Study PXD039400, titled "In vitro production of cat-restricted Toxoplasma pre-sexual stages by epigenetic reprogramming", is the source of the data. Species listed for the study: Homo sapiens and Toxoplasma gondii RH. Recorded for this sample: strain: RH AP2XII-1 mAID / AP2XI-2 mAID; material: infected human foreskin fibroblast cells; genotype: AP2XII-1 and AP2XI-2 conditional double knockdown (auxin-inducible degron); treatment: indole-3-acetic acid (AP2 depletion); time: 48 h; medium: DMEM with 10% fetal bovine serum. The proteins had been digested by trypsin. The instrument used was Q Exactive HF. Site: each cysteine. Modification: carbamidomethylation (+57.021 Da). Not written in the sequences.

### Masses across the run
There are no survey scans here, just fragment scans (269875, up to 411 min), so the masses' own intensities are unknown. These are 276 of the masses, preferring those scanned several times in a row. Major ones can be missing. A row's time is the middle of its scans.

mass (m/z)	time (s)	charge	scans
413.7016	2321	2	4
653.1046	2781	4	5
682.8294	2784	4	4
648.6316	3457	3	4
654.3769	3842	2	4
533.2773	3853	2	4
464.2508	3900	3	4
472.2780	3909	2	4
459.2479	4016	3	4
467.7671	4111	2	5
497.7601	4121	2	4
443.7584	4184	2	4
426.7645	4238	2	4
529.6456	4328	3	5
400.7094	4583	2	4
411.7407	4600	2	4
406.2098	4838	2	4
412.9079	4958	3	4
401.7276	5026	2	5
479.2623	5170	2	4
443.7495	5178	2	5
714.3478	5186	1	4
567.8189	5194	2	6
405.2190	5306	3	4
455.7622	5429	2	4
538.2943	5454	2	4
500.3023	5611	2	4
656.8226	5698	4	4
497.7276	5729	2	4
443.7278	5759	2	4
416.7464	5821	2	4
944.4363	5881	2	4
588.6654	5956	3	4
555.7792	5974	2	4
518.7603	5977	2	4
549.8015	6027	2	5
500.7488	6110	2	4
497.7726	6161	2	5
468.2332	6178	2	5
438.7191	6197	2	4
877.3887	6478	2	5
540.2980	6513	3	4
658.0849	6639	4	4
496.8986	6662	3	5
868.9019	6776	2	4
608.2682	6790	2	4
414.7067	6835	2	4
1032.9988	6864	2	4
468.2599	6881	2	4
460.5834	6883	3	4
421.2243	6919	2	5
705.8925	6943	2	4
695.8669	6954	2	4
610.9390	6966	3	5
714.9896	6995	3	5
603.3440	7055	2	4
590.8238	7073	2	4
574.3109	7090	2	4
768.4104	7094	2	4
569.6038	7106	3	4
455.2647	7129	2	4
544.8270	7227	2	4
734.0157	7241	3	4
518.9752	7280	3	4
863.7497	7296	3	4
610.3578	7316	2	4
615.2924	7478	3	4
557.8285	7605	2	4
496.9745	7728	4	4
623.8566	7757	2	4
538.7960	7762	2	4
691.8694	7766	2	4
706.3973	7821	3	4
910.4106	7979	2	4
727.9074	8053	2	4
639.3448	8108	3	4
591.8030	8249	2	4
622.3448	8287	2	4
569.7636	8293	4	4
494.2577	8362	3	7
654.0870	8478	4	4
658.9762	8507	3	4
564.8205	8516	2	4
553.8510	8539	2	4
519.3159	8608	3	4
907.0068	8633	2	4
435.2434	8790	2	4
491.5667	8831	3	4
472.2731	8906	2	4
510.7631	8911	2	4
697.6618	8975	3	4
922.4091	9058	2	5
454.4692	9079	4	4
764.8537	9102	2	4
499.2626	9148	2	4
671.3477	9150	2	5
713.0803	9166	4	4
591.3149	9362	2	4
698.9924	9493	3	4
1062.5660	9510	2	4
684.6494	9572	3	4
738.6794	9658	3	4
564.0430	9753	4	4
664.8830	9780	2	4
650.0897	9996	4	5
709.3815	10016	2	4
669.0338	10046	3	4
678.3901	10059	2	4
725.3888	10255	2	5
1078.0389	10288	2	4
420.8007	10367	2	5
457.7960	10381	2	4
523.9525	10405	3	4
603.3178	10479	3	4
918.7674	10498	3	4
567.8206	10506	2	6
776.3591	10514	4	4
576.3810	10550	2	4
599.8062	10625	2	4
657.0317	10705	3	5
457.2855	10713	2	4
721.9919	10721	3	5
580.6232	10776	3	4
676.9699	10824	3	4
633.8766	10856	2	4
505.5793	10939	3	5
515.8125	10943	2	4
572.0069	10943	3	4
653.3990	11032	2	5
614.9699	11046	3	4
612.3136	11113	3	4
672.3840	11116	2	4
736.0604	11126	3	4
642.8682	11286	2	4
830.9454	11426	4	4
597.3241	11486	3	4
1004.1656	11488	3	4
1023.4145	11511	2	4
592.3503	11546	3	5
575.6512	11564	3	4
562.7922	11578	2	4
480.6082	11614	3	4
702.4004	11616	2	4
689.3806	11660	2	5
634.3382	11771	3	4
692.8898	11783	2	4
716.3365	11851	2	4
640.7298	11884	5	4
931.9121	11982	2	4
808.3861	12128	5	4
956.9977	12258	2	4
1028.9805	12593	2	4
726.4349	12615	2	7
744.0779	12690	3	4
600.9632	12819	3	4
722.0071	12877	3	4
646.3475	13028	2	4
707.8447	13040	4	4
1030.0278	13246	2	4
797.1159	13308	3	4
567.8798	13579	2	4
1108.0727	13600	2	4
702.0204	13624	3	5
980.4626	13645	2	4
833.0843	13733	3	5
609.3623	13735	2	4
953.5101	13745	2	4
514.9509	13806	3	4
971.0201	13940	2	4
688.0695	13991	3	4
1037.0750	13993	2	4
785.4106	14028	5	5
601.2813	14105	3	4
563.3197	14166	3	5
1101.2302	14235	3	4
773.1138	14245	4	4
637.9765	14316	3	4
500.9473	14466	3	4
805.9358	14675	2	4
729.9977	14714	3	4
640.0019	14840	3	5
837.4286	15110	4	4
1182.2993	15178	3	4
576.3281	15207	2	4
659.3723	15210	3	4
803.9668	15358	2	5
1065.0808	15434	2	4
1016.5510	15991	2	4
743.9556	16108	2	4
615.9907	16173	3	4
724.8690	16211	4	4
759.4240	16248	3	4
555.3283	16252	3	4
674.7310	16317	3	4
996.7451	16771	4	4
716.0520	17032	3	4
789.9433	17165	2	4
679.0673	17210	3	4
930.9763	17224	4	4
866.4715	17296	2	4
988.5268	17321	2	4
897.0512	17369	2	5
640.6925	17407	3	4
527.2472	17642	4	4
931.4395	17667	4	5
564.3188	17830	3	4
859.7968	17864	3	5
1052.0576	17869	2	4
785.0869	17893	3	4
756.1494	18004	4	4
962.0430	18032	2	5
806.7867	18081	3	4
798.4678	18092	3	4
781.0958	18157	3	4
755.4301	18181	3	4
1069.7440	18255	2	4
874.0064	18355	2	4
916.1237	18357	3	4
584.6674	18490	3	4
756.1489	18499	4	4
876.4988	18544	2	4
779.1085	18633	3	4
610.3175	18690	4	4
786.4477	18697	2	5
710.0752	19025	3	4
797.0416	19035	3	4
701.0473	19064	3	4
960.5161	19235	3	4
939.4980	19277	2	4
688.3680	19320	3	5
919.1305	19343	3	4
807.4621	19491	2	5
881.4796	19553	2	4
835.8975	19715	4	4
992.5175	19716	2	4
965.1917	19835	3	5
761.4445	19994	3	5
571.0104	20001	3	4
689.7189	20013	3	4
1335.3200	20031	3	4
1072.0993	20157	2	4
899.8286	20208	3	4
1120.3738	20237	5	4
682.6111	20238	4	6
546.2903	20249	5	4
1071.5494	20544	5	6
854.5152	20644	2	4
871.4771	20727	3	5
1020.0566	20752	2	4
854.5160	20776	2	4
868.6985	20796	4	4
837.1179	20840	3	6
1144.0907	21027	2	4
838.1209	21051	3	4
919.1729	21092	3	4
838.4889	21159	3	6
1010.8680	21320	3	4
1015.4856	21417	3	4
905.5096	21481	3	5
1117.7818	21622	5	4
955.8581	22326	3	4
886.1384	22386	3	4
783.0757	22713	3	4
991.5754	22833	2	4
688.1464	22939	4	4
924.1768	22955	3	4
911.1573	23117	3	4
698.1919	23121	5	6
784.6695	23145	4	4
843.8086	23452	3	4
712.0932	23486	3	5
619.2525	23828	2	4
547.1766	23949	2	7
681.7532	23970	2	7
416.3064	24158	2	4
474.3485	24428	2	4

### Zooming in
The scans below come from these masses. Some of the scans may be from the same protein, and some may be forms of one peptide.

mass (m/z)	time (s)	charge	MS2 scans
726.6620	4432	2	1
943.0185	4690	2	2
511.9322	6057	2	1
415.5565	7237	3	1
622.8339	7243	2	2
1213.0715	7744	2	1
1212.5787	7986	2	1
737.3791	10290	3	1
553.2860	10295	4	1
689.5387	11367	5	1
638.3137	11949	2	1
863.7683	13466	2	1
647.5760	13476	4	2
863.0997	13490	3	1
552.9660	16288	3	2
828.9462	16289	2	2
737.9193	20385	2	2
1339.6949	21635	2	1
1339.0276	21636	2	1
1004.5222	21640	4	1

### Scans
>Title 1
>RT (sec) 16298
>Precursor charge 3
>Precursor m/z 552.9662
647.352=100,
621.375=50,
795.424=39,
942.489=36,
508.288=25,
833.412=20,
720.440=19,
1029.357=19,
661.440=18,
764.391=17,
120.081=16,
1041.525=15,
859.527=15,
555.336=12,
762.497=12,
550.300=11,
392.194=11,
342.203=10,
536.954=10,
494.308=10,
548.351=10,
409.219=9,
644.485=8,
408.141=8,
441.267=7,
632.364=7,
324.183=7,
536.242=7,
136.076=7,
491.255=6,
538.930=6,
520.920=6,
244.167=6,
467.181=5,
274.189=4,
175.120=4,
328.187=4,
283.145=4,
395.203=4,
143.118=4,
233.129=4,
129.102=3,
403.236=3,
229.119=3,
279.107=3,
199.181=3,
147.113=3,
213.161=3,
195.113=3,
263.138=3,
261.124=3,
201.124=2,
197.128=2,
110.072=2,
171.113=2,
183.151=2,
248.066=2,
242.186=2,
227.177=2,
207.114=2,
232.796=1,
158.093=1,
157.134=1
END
Assignment: VYIGPYAFVPFEVR, probability 0.99
Annotated peaks:
F immonium: 120.081
Y immonium: 136.076
y1-NH3: 158.093
y1: 175.120
b2: 263.138
y2: 274.189
y5^2+: 324.183
y3: 403.236
y4: 550.300
y5: 647.352
b7: 764.391

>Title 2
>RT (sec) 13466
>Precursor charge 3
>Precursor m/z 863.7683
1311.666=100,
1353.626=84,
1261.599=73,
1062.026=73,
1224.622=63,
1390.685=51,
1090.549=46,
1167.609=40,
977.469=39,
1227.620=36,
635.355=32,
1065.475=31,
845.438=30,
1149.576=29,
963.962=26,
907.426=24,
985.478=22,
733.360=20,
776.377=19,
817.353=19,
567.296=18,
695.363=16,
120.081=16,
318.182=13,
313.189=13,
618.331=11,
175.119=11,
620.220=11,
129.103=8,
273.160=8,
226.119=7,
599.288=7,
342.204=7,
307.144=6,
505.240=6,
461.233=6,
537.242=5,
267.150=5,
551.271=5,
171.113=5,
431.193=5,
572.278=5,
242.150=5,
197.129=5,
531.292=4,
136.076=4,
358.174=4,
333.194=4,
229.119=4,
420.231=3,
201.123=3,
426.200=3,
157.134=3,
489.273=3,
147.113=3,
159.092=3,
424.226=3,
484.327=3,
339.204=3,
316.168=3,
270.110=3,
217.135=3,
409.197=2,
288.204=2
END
Assignment: VAFFPVLGNHDYHLDPYAQIDR as its M+2 isotope, probability 0.99
Annotated peaks:
F immonium: 120.081
Y immonium: 136.076
b2: 171.113
y1: 175.119
int(AQI): 313.189
b3: 318.182
y4: 531.292
y15^2+: 907.426
y16^2+: 963.962
y8: 977.469
y18^2+: 1062.026
y9: 1090.549
b20^2+: 1149.576
y10: 1227.620
y11: 1390.685

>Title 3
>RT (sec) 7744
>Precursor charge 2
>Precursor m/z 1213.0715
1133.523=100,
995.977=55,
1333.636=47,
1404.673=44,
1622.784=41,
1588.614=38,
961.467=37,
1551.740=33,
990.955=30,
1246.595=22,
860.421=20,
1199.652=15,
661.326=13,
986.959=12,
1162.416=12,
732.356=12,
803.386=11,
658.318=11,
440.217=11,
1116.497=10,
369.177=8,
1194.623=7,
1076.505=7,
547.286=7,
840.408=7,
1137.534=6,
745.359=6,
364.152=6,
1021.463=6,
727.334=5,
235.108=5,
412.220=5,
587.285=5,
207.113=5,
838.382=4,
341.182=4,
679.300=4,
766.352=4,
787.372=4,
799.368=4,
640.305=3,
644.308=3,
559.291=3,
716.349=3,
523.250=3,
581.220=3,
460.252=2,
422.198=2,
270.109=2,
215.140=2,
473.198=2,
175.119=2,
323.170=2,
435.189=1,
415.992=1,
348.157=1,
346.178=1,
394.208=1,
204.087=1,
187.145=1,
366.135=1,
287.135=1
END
Assignment: SFEAPN[Deamidated]GVAFASIGDTGAANSNQAK, probability 0.90
Annotated peaks:
a2: 207.113
b2: 235.108
int(PN[Deamidated]G): 270.109
int(FEA): 348.157
b3: 364.152
int(PN[Deamidated]GV): 369.177
b4: 435.189
int(PN[Deamidated]GVA): 440.217
y4: 460.252
y5: 547.286
int(PN[Deamidated]GVAF): 587.285
y6-NH3: 644.308
y14-H2O^2+: 658.318
y6: 661.326
y7: 732.356
y8: 803.386
y9: 860.421
y10: 961.467
y21-H2O^2+: 986.959
y21^2+: 995.977
b10: 1021.463
y11: 1076.505
y12-NH3: 1116.497
y12: 1133.523
y13: 1246.595
y14: 1333.636
y15: 1404.673
y16: 1551.740
y17: 1622.784

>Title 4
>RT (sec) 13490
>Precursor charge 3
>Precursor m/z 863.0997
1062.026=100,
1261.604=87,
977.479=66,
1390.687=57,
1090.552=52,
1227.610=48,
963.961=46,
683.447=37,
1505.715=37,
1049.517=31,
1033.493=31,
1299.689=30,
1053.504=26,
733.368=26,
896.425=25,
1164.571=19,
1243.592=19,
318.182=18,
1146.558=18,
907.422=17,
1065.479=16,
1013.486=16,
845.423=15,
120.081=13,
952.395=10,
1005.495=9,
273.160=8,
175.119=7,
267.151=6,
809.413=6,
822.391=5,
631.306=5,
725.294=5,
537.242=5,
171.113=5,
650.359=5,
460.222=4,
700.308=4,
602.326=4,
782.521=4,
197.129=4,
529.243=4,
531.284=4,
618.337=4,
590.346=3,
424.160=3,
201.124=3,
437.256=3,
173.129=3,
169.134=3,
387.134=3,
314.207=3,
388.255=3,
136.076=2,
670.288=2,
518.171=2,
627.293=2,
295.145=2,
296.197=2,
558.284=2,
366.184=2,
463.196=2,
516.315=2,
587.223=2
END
Assignment: VAFFPVLGNHDYHLDPYAQIDR, probability 0.99
Annotated peaks:
F immonium: 120.081
Y immonium: 136.076
int(PV-CO): 169.134
b2: 171.113
y1: 175.119
int(PV): 197.129
int(FF-CO): 267.151
int(FF): 295.145
b3: 318.182
int(AFF): 366.184
int(GNHD): 424.160
int(PYAQ): 460.222
int(DYHL): 529.243
y4: 531.284
y5: 602.326
int(PVLGNH): 618.337
y7-NH3: 845.423
y15^2+: 907.422
y16^2+: 963.961
y8: 977.479
y17^2+: 1013.486
y18-NH3^2+: 1053.504
y18^2+: 1062.026
y9: 1090.552
y10: 1227.610
y11: 1390.687
y12: 1505.715

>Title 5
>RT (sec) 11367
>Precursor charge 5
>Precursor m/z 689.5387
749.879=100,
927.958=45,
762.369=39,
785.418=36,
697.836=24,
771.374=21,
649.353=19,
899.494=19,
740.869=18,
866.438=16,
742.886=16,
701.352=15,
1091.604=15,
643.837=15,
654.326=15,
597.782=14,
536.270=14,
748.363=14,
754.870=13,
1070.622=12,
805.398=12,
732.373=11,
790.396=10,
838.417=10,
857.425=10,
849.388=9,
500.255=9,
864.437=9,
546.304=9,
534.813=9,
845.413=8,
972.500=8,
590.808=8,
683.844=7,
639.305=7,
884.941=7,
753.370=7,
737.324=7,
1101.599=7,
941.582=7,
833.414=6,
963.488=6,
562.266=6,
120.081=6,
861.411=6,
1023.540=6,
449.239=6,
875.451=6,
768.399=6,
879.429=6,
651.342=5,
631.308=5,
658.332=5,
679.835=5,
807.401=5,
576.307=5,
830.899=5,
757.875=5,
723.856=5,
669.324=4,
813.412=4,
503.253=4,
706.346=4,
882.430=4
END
Assignment: VDTFLSGHEHALSFFQEPDANTTHIISGTGSK, probability 0.90
Annotated peaks:
F immonium: 120.081
y5: 449.239
y15^3+: 500.255
y6: 536.270
b10^2+: 562.266
b5: 576.307
b11^2+: 597.782
y13^2+: 643.837
y7: 649.353
b12^2+: 654.326
b13^2+: 697.836
y14^2+: 701.352
y15-H2O^2+: 740.869
y15^2+: 749.879
b14-H2O^2+: 762.369
b14^2+: 771.374
y16-H2O^2+: 805.398
b8: 857.425
y9: 899.494
y11: 1101.599

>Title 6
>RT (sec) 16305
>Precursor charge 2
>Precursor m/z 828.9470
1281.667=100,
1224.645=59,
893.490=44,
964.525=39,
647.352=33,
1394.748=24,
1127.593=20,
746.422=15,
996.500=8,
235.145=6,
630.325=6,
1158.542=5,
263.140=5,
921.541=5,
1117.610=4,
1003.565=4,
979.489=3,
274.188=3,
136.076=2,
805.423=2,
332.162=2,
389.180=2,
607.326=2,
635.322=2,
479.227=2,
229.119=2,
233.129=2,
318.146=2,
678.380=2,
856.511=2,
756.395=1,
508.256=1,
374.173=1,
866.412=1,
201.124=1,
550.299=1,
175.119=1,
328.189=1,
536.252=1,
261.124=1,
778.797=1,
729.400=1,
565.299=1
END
The same neutral mass as scan 1, in a different charge state and at about the same time. Shared peaks include that scan's b2, y1, y2, y4 and y5.
Assignment: VYIGPYAFVPFEVR, probability 0.99
Annotated peaks:
Y immonium: 136.076
y1: 175.119
int(EV-CO): 201.124
int(EV): 229.119
int(PY-CO): 233.129
a2: 235.145
int(PY): 261.124
b2: 263.140
y2: 274.188
int(GPY): 318.146
int(PYA): 332.162
int(PFE): 374.173
int(GPYA): 389.180
int(PYAF): 479.227
y4: 550.299
y5-NH3: 630.325
y5: 647.352
y6-NH3: 729.400
y6: 746.422
y7: 893.490
y8: 964.525
y9: 1127.593
y10: 1224.645
y11: 1281.667
y12: 1394.748

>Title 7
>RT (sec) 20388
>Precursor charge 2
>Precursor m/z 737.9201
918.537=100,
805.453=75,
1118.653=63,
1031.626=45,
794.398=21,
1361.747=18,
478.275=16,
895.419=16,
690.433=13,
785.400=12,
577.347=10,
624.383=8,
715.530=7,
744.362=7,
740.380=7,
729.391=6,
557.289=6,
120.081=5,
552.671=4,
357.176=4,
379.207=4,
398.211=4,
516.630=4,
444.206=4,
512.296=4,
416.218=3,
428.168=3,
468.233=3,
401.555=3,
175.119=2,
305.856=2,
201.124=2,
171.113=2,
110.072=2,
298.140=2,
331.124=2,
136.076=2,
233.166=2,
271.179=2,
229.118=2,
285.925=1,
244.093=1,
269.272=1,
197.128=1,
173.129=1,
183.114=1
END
Assignment: no reliable match

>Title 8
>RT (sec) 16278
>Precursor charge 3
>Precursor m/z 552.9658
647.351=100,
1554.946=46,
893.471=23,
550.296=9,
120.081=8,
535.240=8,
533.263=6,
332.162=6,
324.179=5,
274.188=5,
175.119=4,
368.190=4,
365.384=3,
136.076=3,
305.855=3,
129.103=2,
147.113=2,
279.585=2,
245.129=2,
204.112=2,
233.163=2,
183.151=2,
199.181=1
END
Same precursor as scan 1 and at about the same time. The peaks in common include that scan's y1, y2, y4, y5 and y5^2+.
Assignment: VYIGPYAFVPFEVR, probability 0.90
Annotated peaks:
F immonium: 120.081
Y immonium: 136.076
y1: 175.119
b2-H2O: 245.129
y2: 274.188
y5^2+: 324.179
int(PYA): 332.162
y4-NH3: 533.263
y4: 550.296
y5: 647.351

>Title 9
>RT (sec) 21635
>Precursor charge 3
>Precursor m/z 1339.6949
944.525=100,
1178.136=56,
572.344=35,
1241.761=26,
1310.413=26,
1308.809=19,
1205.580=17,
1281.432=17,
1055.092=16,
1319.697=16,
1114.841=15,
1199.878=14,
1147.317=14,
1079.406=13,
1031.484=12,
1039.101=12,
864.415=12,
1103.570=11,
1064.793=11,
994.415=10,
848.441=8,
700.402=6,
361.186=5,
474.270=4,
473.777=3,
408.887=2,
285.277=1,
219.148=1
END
Assignment: FVNLLGDNLYPHGVTSAVDPLWQSAFEVPFGAPSLQK as its M+3 isotope, probability 0.55
Annotated peaks:
a2: 219.148
b3: 361.186
b4: 474.270
y5: 572.344
y7: 700.402
y9: 944.525
b21-NH3^2+: 1103.570
y12: 1319.697

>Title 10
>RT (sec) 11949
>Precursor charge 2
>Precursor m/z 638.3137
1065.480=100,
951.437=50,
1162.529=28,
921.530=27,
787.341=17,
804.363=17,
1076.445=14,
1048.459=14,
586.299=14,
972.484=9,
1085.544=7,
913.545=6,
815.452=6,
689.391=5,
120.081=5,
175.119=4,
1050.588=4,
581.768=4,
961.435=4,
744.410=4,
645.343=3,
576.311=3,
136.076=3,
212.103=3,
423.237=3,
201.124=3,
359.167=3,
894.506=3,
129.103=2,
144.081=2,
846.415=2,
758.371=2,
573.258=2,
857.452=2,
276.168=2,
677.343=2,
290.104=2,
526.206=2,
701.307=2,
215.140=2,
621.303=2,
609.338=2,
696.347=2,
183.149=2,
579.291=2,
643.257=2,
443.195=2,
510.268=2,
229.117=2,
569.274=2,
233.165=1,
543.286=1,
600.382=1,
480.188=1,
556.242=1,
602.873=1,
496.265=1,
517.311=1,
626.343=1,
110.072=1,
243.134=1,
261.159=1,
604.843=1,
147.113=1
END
Assignment: LPNFW[Dioxidation]YFTR, probability 0.90
Annotated peaks:
F immonium: 120.081
Y immonium: 136.076
y1: 175.119
a2: 183.149
int(PN): 212.103
y2: 276.168
y3: 423.237
int(NFW[Dioxidation]): 480.188
y4-NH3: 569.274
y8-NH3^2+: 573.258
y8^2+: 581.768
y4: 586.299
int(NFW[Dioxidation]Y): 643.257
y5-NH3: 787.341
y5: 804.363
y6: 951.437
y7-NH3: 1048.459
y7: 1065.480
y8: 1162.529

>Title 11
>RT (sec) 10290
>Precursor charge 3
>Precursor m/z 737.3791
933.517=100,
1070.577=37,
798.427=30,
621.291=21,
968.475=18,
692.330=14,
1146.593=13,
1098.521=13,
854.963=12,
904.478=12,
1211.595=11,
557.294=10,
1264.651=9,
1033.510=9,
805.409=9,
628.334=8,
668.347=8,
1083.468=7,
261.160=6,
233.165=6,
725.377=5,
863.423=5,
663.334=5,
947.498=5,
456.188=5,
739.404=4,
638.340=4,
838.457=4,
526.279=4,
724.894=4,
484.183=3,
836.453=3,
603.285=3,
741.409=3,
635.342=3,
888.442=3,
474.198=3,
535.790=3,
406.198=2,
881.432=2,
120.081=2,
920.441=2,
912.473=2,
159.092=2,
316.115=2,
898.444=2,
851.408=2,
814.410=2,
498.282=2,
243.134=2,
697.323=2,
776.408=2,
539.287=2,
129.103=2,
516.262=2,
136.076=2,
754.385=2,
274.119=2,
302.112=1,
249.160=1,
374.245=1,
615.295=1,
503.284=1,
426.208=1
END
Assignment: EADWIFIAGHHPVVNYSVR, probability 0.99
Annotated peaks:
F immonium: 120.081
Y immonium: 136.076
W immonium: 159.092
int(IF-CO): 233.165
int(IF): 261.160
int(DW-CO): 274.119
int(DW): 302.112
b3: 316.115
int(IFI): 374.245
b4-H2O: 484.183
y9^2+: 535.790
y5-NH3: 621.291
y12^2+: 668.347
y13^2+: 724.894
y14^2+: 798.427
y7: 836.453
y15^2+: 854.963
y8: 933.517
y9: 1070.577
y11: 1264.651

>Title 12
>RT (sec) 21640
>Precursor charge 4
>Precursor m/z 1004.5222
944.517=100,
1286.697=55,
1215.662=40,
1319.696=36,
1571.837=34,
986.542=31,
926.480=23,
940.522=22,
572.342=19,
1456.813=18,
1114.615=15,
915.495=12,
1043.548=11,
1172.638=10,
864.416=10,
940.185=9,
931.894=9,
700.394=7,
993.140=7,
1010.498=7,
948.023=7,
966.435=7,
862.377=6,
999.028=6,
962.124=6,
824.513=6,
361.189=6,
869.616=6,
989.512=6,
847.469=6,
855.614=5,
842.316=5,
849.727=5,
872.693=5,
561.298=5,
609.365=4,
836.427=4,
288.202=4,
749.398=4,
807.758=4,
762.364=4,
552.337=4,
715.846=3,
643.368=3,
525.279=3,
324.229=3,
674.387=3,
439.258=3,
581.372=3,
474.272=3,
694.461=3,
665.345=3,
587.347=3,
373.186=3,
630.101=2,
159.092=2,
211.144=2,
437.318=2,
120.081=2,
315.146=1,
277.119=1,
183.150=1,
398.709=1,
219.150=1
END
Assignment: FVNLLGDNLYPHGVTSAVDPLWQSAFEVPFGAPSLQK as its M+1 isotope, probability 0.90
Annotated peaks:
F immonium: 120.081
W immonium: 159.092
a2: 219.150
b3: 361.189
int(PFGA): 373.186
b4: 474.272
int(PLWQ): 525.279
y5: 572.342
b5: 587.347
y6: 643.368
y7: 700.394
y8: 847.469
y9: 944.517
b9: 986.542
y11: 1172.638
y12: 1319.696

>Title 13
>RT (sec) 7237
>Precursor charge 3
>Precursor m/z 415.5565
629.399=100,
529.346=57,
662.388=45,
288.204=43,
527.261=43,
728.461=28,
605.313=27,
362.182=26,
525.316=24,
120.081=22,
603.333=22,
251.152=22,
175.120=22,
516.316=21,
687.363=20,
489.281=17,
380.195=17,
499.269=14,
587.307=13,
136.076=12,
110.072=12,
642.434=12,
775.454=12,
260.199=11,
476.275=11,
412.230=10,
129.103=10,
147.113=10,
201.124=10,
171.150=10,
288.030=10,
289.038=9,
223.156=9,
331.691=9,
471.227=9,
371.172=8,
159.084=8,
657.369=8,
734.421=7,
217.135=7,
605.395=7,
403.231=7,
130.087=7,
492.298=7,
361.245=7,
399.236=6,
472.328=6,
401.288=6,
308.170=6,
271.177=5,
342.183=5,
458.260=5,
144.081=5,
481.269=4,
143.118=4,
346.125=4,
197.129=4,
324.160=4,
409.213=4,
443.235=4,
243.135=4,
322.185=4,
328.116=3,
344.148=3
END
Assignment: HLEFLEDTLK, probability 0.99
Annotated peaks:
H immonium: 110.072
F immonium: 120.081
y1-H2O: 129.103
y1-NH3: 130.087
y1: 147.113
a2: 223.156
b2: 251.152
y2: 260.199
int(EDT-H2O): 328.116
int(EDT): 346.125
y3: 361.245
b3-H2O: 362.182
b3: 380.195
y4-H2O: 458.260
y4: 476.275
a4: 499.269
b4: 527.261
y5-H2O: 587.307
y5: 605.313

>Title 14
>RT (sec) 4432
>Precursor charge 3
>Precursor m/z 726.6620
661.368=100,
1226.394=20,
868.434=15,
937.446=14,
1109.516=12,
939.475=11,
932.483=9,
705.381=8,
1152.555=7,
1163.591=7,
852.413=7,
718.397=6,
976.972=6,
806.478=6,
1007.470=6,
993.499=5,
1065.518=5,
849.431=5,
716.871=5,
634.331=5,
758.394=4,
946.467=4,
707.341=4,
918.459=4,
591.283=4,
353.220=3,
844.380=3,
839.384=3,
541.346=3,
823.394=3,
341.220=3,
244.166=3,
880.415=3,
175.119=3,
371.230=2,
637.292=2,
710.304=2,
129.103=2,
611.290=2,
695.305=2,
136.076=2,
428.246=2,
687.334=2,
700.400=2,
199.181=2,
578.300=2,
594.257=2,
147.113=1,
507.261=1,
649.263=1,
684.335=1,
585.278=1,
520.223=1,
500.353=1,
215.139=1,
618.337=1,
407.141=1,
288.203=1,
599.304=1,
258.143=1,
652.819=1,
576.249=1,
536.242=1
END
Assignment: none found

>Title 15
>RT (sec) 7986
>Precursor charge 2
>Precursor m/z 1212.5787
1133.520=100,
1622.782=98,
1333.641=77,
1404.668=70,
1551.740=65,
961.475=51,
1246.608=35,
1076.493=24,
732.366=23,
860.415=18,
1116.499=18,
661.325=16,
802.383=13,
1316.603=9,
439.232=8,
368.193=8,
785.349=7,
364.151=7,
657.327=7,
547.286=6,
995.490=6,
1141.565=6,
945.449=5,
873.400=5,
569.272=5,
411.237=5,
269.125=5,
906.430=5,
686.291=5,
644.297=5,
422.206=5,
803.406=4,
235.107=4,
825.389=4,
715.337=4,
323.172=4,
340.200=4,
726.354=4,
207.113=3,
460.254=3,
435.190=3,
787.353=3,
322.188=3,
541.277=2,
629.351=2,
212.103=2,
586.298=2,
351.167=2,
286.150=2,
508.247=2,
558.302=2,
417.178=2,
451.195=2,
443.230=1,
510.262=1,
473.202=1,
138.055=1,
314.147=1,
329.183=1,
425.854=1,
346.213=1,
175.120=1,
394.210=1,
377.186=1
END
Compared with scan 3, this peptide measures about 0.99 Da lighter. Recurring here: scan 3's y10, y11, y12, y13, y14, y15, y16 and y17. Moved by the same mass, divided by the ion's charge: that scan's y21^2+ to 995.490.
Assignment: SFEAPNGVAFASIGDTGAANSNQAK, probability 0.99
Annotated peaks:
a2: 207.113
int(PN): 212.103
b2: 235.107
int(PNG): 269.125
int(NQA): 314.147
y3-NH3: 329.183
y3: 346.213
b3: 364.151
int(PNGV): 368.193
int(AFAS): 377.186
b4-H2O: 417.178
b4: 435.190
int(PNGVA): 439.232
y4-NH3: 443.230
y4: 460.254
y5: 547.286
int(PNGVAF): 586.298
y6-NH3: 644.297
y6: 661.325
b7-NH3: 686.291
y7-NH3: 715.337
y7: 732.366
b8-NH3: 785.349
b8: 802.383
y8: 803.406
y9: 860.415
b9: 873.400
y10: 961.475
y21^2+: 995.490
y11: 1076.493
y12-NH3: 1116.499
y12: 1133.520
y13: 1246.608
y14-NH3: 1316.603
y14: 1333.641
y15: 1404.668
y16: 1551.740
y17: 1622.782

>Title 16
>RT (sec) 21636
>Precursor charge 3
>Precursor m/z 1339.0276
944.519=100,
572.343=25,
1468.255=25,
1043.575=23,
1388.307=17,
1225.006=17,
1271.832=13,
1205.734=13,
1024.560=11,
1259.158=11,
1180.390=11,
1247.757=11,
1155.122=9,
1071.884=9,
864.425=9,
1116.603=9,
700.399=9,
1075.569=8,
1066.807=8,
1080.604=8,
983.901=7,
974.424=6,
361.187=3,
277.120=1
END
Assignment: FVNLLGDNLYPHGVTSAVDPLWQSAFEVPFGAPSLQK as its M+1 isotope, probability 0.55
Annotated peaks:
int(FE): 277.120
b3: 361.187
y5: 572.343
y7: 700.399
b16^2+: 864.425
y9: 944.519
y10: 1043.575

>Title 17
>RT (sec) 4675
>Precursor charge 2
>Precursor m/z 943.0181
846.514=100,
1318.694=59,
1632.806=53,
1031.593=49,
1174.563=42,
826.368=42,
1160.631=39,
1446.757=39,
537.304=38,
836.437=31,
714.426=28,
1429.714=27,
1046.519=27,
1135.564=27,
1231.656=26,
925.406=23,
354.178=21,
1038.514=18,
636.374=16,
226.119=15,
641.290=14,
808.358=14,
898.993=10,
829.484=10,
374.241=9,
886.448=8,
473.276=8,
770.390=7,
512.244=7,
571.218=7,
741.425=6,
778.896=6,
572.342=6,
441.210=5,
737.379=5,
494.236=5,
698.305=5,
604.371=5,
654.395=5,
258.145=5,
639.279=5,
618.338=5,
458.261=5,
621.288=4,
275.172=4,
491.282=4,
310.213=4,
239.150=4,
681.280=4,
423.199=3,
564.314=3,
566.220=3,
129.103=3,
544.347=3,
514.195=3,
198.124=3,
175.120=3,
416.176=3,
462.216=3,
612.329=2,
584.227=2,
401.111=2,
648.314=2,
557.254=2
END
Assignment: LVPQQSAEGQPLVYVQK as its M+1 isotope, probability 0.99
Annotated peaks:
y1-H2O: 129.103
int(PQ-CO): 198.124
int(PQ): 226.119
y2-NH3: 258.145
y2: 275.172
b3: 310.213
int(PQQ): 354.178
y3: 374.241
int(QSAE): 416.176
int(PQQS): 441.210
int(PLVY): 473.276
int(PQQSA): 512.244
y4: 537.304
int(PLVYV): 572.342
y5: 636.374
int(PQQSAE): 641.290
y14-H2O^2+: 778.896
y7-NH3: 829.484
y15^2+: 836.437
y7: 846.514
y9: 1031.593
b10: 1038.514
b11: 1135.564
y10: 1160.631
y11: 1231.656
y12: 1318.694
y13-NH3: 1429.714
y13: 1446.757

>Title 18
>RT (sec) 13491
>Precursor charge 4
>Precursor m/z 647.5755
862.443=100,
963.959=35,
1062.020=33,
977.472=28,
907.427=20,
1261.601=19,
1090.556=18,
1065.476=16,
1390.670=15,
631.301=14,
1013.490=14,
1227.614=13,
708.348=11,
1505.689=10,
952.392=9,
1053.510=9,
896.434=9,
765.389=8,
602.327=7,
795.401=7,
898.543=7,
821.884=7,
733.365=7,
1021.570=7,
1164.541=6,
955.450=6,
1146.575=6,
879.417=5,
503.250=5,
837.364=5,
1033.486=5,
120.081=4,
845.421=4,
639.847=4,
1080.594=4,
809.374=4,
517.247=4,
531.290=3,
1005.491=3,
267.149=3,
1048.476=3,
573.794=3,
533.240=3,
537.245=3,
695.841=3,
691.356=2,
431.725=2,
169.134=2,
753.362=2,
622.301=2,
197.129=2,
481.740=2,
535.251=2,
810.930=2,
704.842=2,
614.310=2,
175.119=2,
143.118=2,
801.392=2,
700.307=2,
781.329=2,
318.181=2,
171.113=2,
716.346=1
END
The same neutral mass as scan 4, in a different charge state and at about the same time. Recurring here: scan 4's y5, y8, y9, y10, y11, y16^2+, y17^2+ and y18^2+.
Assignment: VAFFPVLGNHDYHLDPYAQIDR, probability 0.99
Annotated peaks:
F immonium: 120.081
a2: 143.118
int(PV-CO): 169.134
b2: 171.113
y1: 175.119
int(PV): 197.129
b3: 318.181
y7^2+: 431.725
y4: 531.290
y5: 602.327
y10^2+: 614.310
y11^2+: 695.841
y18^3+: 708.348
y12^2+: 753.362
y6: 765.389
y13^2+: 821.884
y7-NH3: 845.421
y7: 862.443
y16-NH3^2+: 955.450
y16^2+: 963.959
y8: 977.472
y17^2+: 1013.490
y18-NH3^2+: 1053.510
y18^2+: 1062.020
y9: 1090.556
y10: 1227.614
y11: 1390.670

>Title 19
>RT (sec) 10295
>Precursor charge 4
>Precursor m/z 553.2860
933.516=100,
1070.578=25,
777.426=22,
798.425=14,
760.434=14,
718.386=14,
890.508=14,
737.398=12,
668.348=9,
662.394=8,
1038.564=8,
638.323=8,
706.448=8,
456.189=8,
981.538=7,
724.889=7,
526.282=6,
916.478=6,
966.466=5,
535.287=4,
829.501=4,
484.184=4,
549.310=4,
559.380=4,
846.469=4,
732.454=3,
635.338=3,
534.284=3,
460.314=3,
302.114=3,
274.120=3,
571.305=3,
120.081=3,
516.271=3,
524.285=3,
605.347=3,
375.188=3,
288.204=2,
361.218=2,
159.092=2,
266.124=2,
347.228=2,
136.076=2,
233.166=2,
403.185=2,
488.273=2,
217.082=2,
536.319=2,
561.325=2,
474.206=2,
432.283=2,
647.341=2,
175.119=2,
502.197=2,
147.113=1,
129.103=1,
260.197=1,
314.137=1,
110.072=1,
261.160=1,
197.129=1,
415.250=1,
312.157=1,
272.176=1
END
Same neutral mass as scan 11, in a different charge state and at about the same time. Recurring here: scan 11's y8, y9, y12^2+, y13^2+ and y14^2+.
Assignment: EADWIFIAGHHPVVNYSVR, probability 0.99
Annotated peaks:
H immonium: 110.072
F immonium: 120.081
Y immonium: 136.076
W immonium: 159.092
y1: 175.119
int(PV): 197.129
int(IF-CO): 233.166
int(IF): 261.160
int(AGH): 266.124
int(DW-CO): 274.120
int(DW): 302.114
y3: 361.218
int(AGHH): 403.185
b4-H2O: 484.184
b4: 502.197
y4: 524.285
y5: 638.323
y12^2+: 668.348
y13^2+: 724.889
y6: 737.398
y14^2+: 798.425
y15-NH3^2+: 846.469
y8-NH3: 916.478
y8: 933.516
y9: 1070.578

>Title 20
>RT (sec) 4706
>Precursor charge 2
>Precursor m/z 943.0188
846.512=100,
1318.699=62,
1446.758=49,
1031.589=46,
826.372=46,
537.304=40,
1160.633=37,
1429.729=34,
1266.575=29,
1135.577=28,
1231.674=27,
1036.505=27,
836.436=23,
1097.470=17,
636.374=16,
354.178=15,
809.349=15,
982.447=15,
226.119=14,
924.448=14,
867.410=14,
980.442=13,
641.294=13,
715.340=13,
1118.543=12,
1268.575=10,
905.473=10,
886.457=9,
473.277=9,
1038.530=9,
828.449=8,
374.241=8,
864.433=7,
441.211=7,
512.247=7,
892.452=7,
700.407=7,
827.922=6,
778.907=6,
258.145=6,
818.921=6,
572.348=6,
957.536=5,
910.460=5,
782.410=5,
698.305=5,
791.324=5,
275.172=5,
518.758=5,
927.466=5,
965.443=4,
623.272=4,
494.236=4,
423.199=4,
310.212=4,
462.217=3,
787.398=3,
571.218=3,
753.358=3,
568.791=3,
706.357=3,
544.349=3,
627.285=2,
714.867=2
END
Assignment: LVPQQSAEGQPLVYVQK as its M+1 isotope, probability 0.99
Annotated peaks:
int(PQ): 226.119
y2-NH3: 258.145
y2: 275.172
b3: 310.212
int(PQQ): 354.178
y3: 374.241
int(PQQS): 441.211
int(PLVY): 473.277
int(PQQSA): 512.247
y4: 537.304
int(PLVYV): 572.348
y5: 636.374
int(PQQSAE): 641.294
int(PLVYVQ): 700.407
y14-H2O^2+: 778.907
y15-NH3^2+: 827.922
y15^2+: 836.436
y7: 846.512
b9-H2O: 892.452
b9: 910.460
y8-NH3: 957.536
y9: 1031.589
b10: 1038.530
b11-NH3: 1118.543
b11: 1135.577
y10: 1160.633
y11: 1231.674
y12: 1318.699
y13-NH3: 1429.729
y13: 1446.758

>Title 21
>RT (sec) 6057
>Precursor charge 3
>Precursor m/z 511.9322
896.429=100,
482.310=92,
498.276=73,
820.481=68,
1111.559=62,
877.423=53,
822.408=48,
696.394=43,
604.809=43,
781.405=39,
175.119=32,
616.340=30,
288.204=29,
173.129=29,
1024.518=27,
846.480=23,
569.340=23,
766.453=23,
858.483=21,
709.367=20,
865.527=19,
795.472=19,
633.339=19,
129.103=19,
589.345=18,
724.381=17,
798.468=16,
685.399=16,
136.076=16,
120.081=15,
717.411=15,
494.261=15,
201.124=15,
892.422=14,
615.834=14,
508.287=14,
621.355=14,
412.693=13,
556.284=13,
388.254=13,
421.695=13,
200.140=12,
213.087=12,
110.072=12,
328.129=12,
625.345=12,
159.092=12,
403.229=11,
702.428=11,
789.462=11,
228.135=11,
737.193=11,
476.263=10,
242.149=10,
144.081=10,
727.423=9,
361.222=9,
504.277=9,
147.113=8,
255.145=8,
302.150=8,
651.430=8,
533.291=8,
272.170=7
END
Assignment: DPIPSKDCLFSVR, probability 0.99
Annotated peaks:
F immonium: 120.081
y1: 175.119
b2: 213.087
y3: 361.222
y4: 508.287
y9^2+: 556.284
y10^2+: 604.809
y6: 781.405
y7: 896.429
y8: 1024.518
y9: 1111.559

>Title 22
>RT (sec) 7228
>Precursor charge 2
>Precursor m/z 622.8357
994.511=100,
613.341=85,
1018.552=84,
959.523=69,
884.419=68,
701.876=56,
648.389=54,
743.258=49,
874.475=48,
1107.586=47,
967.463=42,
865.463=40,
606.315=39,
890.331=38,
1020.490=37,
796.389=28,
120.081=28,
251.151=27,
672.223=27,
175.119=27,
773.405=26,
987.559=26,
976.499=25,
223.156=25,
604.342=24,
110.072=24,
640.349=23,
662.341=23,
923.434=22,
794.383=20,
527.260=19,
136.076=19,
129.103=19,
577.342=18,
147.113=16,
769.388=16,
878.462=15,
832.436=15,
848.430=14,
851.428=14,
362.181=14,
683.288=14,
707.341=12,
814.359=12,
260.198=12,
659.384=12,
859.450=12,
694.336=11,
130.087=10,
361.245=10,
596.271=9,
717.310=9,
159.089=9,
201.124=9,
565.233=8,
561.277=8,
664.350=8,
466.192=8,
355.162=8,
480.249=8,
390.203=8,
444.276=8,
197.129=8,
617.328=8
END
Same neutral mass as scan 13, in a different charge state and at about the same time. The peaks in common include scan 13's b2, b4, y1, y2 and y3.
Assignment: HLEFLEDTLK, probability 0.90
Annotated peaks:
H immonium: 110.072
F immonium: 120.081
y1-H2O: 129.103
y1-NH3: 130.087
y1: 147.113
a2: 223.156
b2: 251.151
y2: 260.198
y3: 361.245
b3-H2O: 362.181
int(LEF): 390.203
b4: 527.260
b5: 640.349
b6: 769.388
y7-NH3: 848.430
y7: 865.463
b7: 884.419
b8-H2O: 967.463
y8-H2O: 976.499
y8: 994.511
y9: 1107.586

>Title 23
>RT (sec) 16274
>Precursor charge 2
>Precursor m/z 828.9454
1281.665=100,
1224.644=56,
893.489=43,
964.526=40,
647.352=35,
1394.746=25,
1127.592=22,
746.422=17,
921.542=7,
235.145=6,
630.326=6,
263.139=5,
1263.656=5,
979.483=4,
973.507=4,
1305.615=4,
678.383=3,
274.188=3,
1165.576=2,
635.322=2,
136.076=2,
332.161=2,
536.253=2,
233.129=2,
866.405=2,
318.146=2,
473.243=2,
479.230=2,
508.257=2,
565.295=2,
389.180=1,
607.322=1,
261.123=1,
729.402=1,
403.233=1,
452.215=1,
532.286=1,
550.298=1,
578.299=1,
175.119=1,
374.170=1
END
The same neutral mass as scan 1, at another charge and at about the same time. Shared peaks include scan 1's b2, y1, y2, y3, y4 and y5.
Assignment: VYIGPYAFVPFEVR, probability 0.99
Annotated peaks:
Y immonium: 136.076
y1: 175.119
int(PY-CO): 233.129
a2: 235.145
int(PY): 261.123
b2: 263.139
y2: 274.188
int(GPY): 318.146
int(PYA): 332.161
int(PFE): 374.170
int(GPYA): 389.180
y3: 403.233
int(VPFE): 473.243
int(PYAF): 479.230
y4-H2O: 532.286
y4: 550.298
int(PYAFV): 578.299
y5-NH3: 630.326
y5: 647.352
y6: 746.422
y7: 893.489
y8: 964.526
y9: 1127.592
y10: 1224.644
y11-H2O: 1263.656
y11: 1281.665
y12: 1394.746
Probably co-isolated: LVEQHGSDIWWTLPPEQLLPK, charge 3, m/z 829.44; its peaks: b5 607.322, b8 866.405, y8 921.542, b9 979.483

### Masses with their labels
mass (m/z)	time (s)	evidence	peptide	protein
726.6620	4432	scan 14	unlabelled	-
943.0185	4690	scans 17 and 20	LVPQQSAEGQPLVYVQK as its M+1 isotope	Serine/threonine protein phosphatase, putative (A0A0F7USP0)
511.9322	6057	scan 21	DPIPSKDCLFSVR	Serine/threonine protein phosphatase, putative (A0A0F7USP0)
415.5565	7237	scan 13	HLEFLEDTLK	Serine/threonine protein phosphatase, putative (A0A0F7USP0)
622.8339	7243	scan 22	HLEFLEDTLK	Serine/threonine protein phosphatase, putative (A0A0F7USP0)
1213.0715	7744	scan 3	SFEAPN[Deamidated]GVAFASIGDTGAANSNQAK	Serine/threonine protein phosphatase, putative (A0A0F7USP0)
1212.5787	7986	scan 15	SFEAPNGVAFASIGDTGAANSNQAK	Serine/threonine protein phosphatase, putative (A0A0F7USP0)
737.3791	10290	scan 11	EADWIFIAGHHPVVNYSVR	Serine/threonine protein phosphatase, putative (A0A0F7USP0)
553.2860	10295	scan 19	EADWIFIAGHHPVVNYSVR	Serine/threonine protein phosphatase, putative (A0A0F7USP0)
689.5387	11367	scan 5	VDTFLSGHEHALSFFQEPDANTTHIISGTGSK	Serine/threonine protein phosphatase, putative (A0A0F7USP0)
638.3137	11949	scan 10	LPNFW[Dioxidation]YFTR	Serine/threonine protein phosphatase, putative (A0A0F7USP0)
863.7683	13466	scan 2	VAFFPVLGNHDYHLDPYAQIDR as its M+2 isotope	Serine/threonine protein phosphatase, putative (A0A0F7USP0)
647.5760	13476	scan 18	VAFFPVLGNHDYHLDPYAQIDR	Serine/threonine protein phosphatase, putative (A0A0F7USP0)
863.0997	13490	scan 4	VAFFPVLGNHDYHLDPYAQIDR	Serine/threonine protein phosphatase, putative (A0A0F7USP0)
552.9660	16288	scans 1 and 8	VYIGPYAFVPFEVR	Serine/threonine protein phosphatase, putative (A0A0F7USP0)
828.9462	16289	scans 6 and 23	VYIGPYAFVPFEVR	Serine/threonine protein phosphatase, putative (A0A0F7USP0)
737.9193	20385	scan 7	unlabelled	-
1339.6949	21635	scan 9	FVNLLGDNLYPHGVTSAVDPLWQSAFEVPFGAPSLQK as its M+3 isotope (uncertain)	a variant or close relative of Serine/threonine protein phosphatase, putative (A0A0F7USP0), if the peptide is right
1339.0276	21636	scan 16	FVNLLGDNLYPHGVTSAVDPLWQSAFEVPFGAPSLQK as its M+1 isotope (uncertain)	a variant or close relative of Serine/threonine protein phosphatase, putative (A0A0F7USP0), if the peptide is right
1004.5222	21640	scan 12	FVNLLGDNLYPHGVTSAVDPLWQSAFEVPFGAPSLQK as its M+1 isotope	a variant or close relative of Serine/threonine protein phosphatase, putative (A0A0F7USP0)

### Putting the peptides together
- Scans 1, 2, 3, 4, 5, 6, 8, 10, 11, 12, 13, 15, 17, 18, 19, 20, 21, 22 and 23: 10 peptides of Serine/threonine protein phosphatase, putative (BN1205_054480, A0A0F7USP0, Toxoplasma gondii) or of its close relatives. Scans 9 and 16 may belong here too.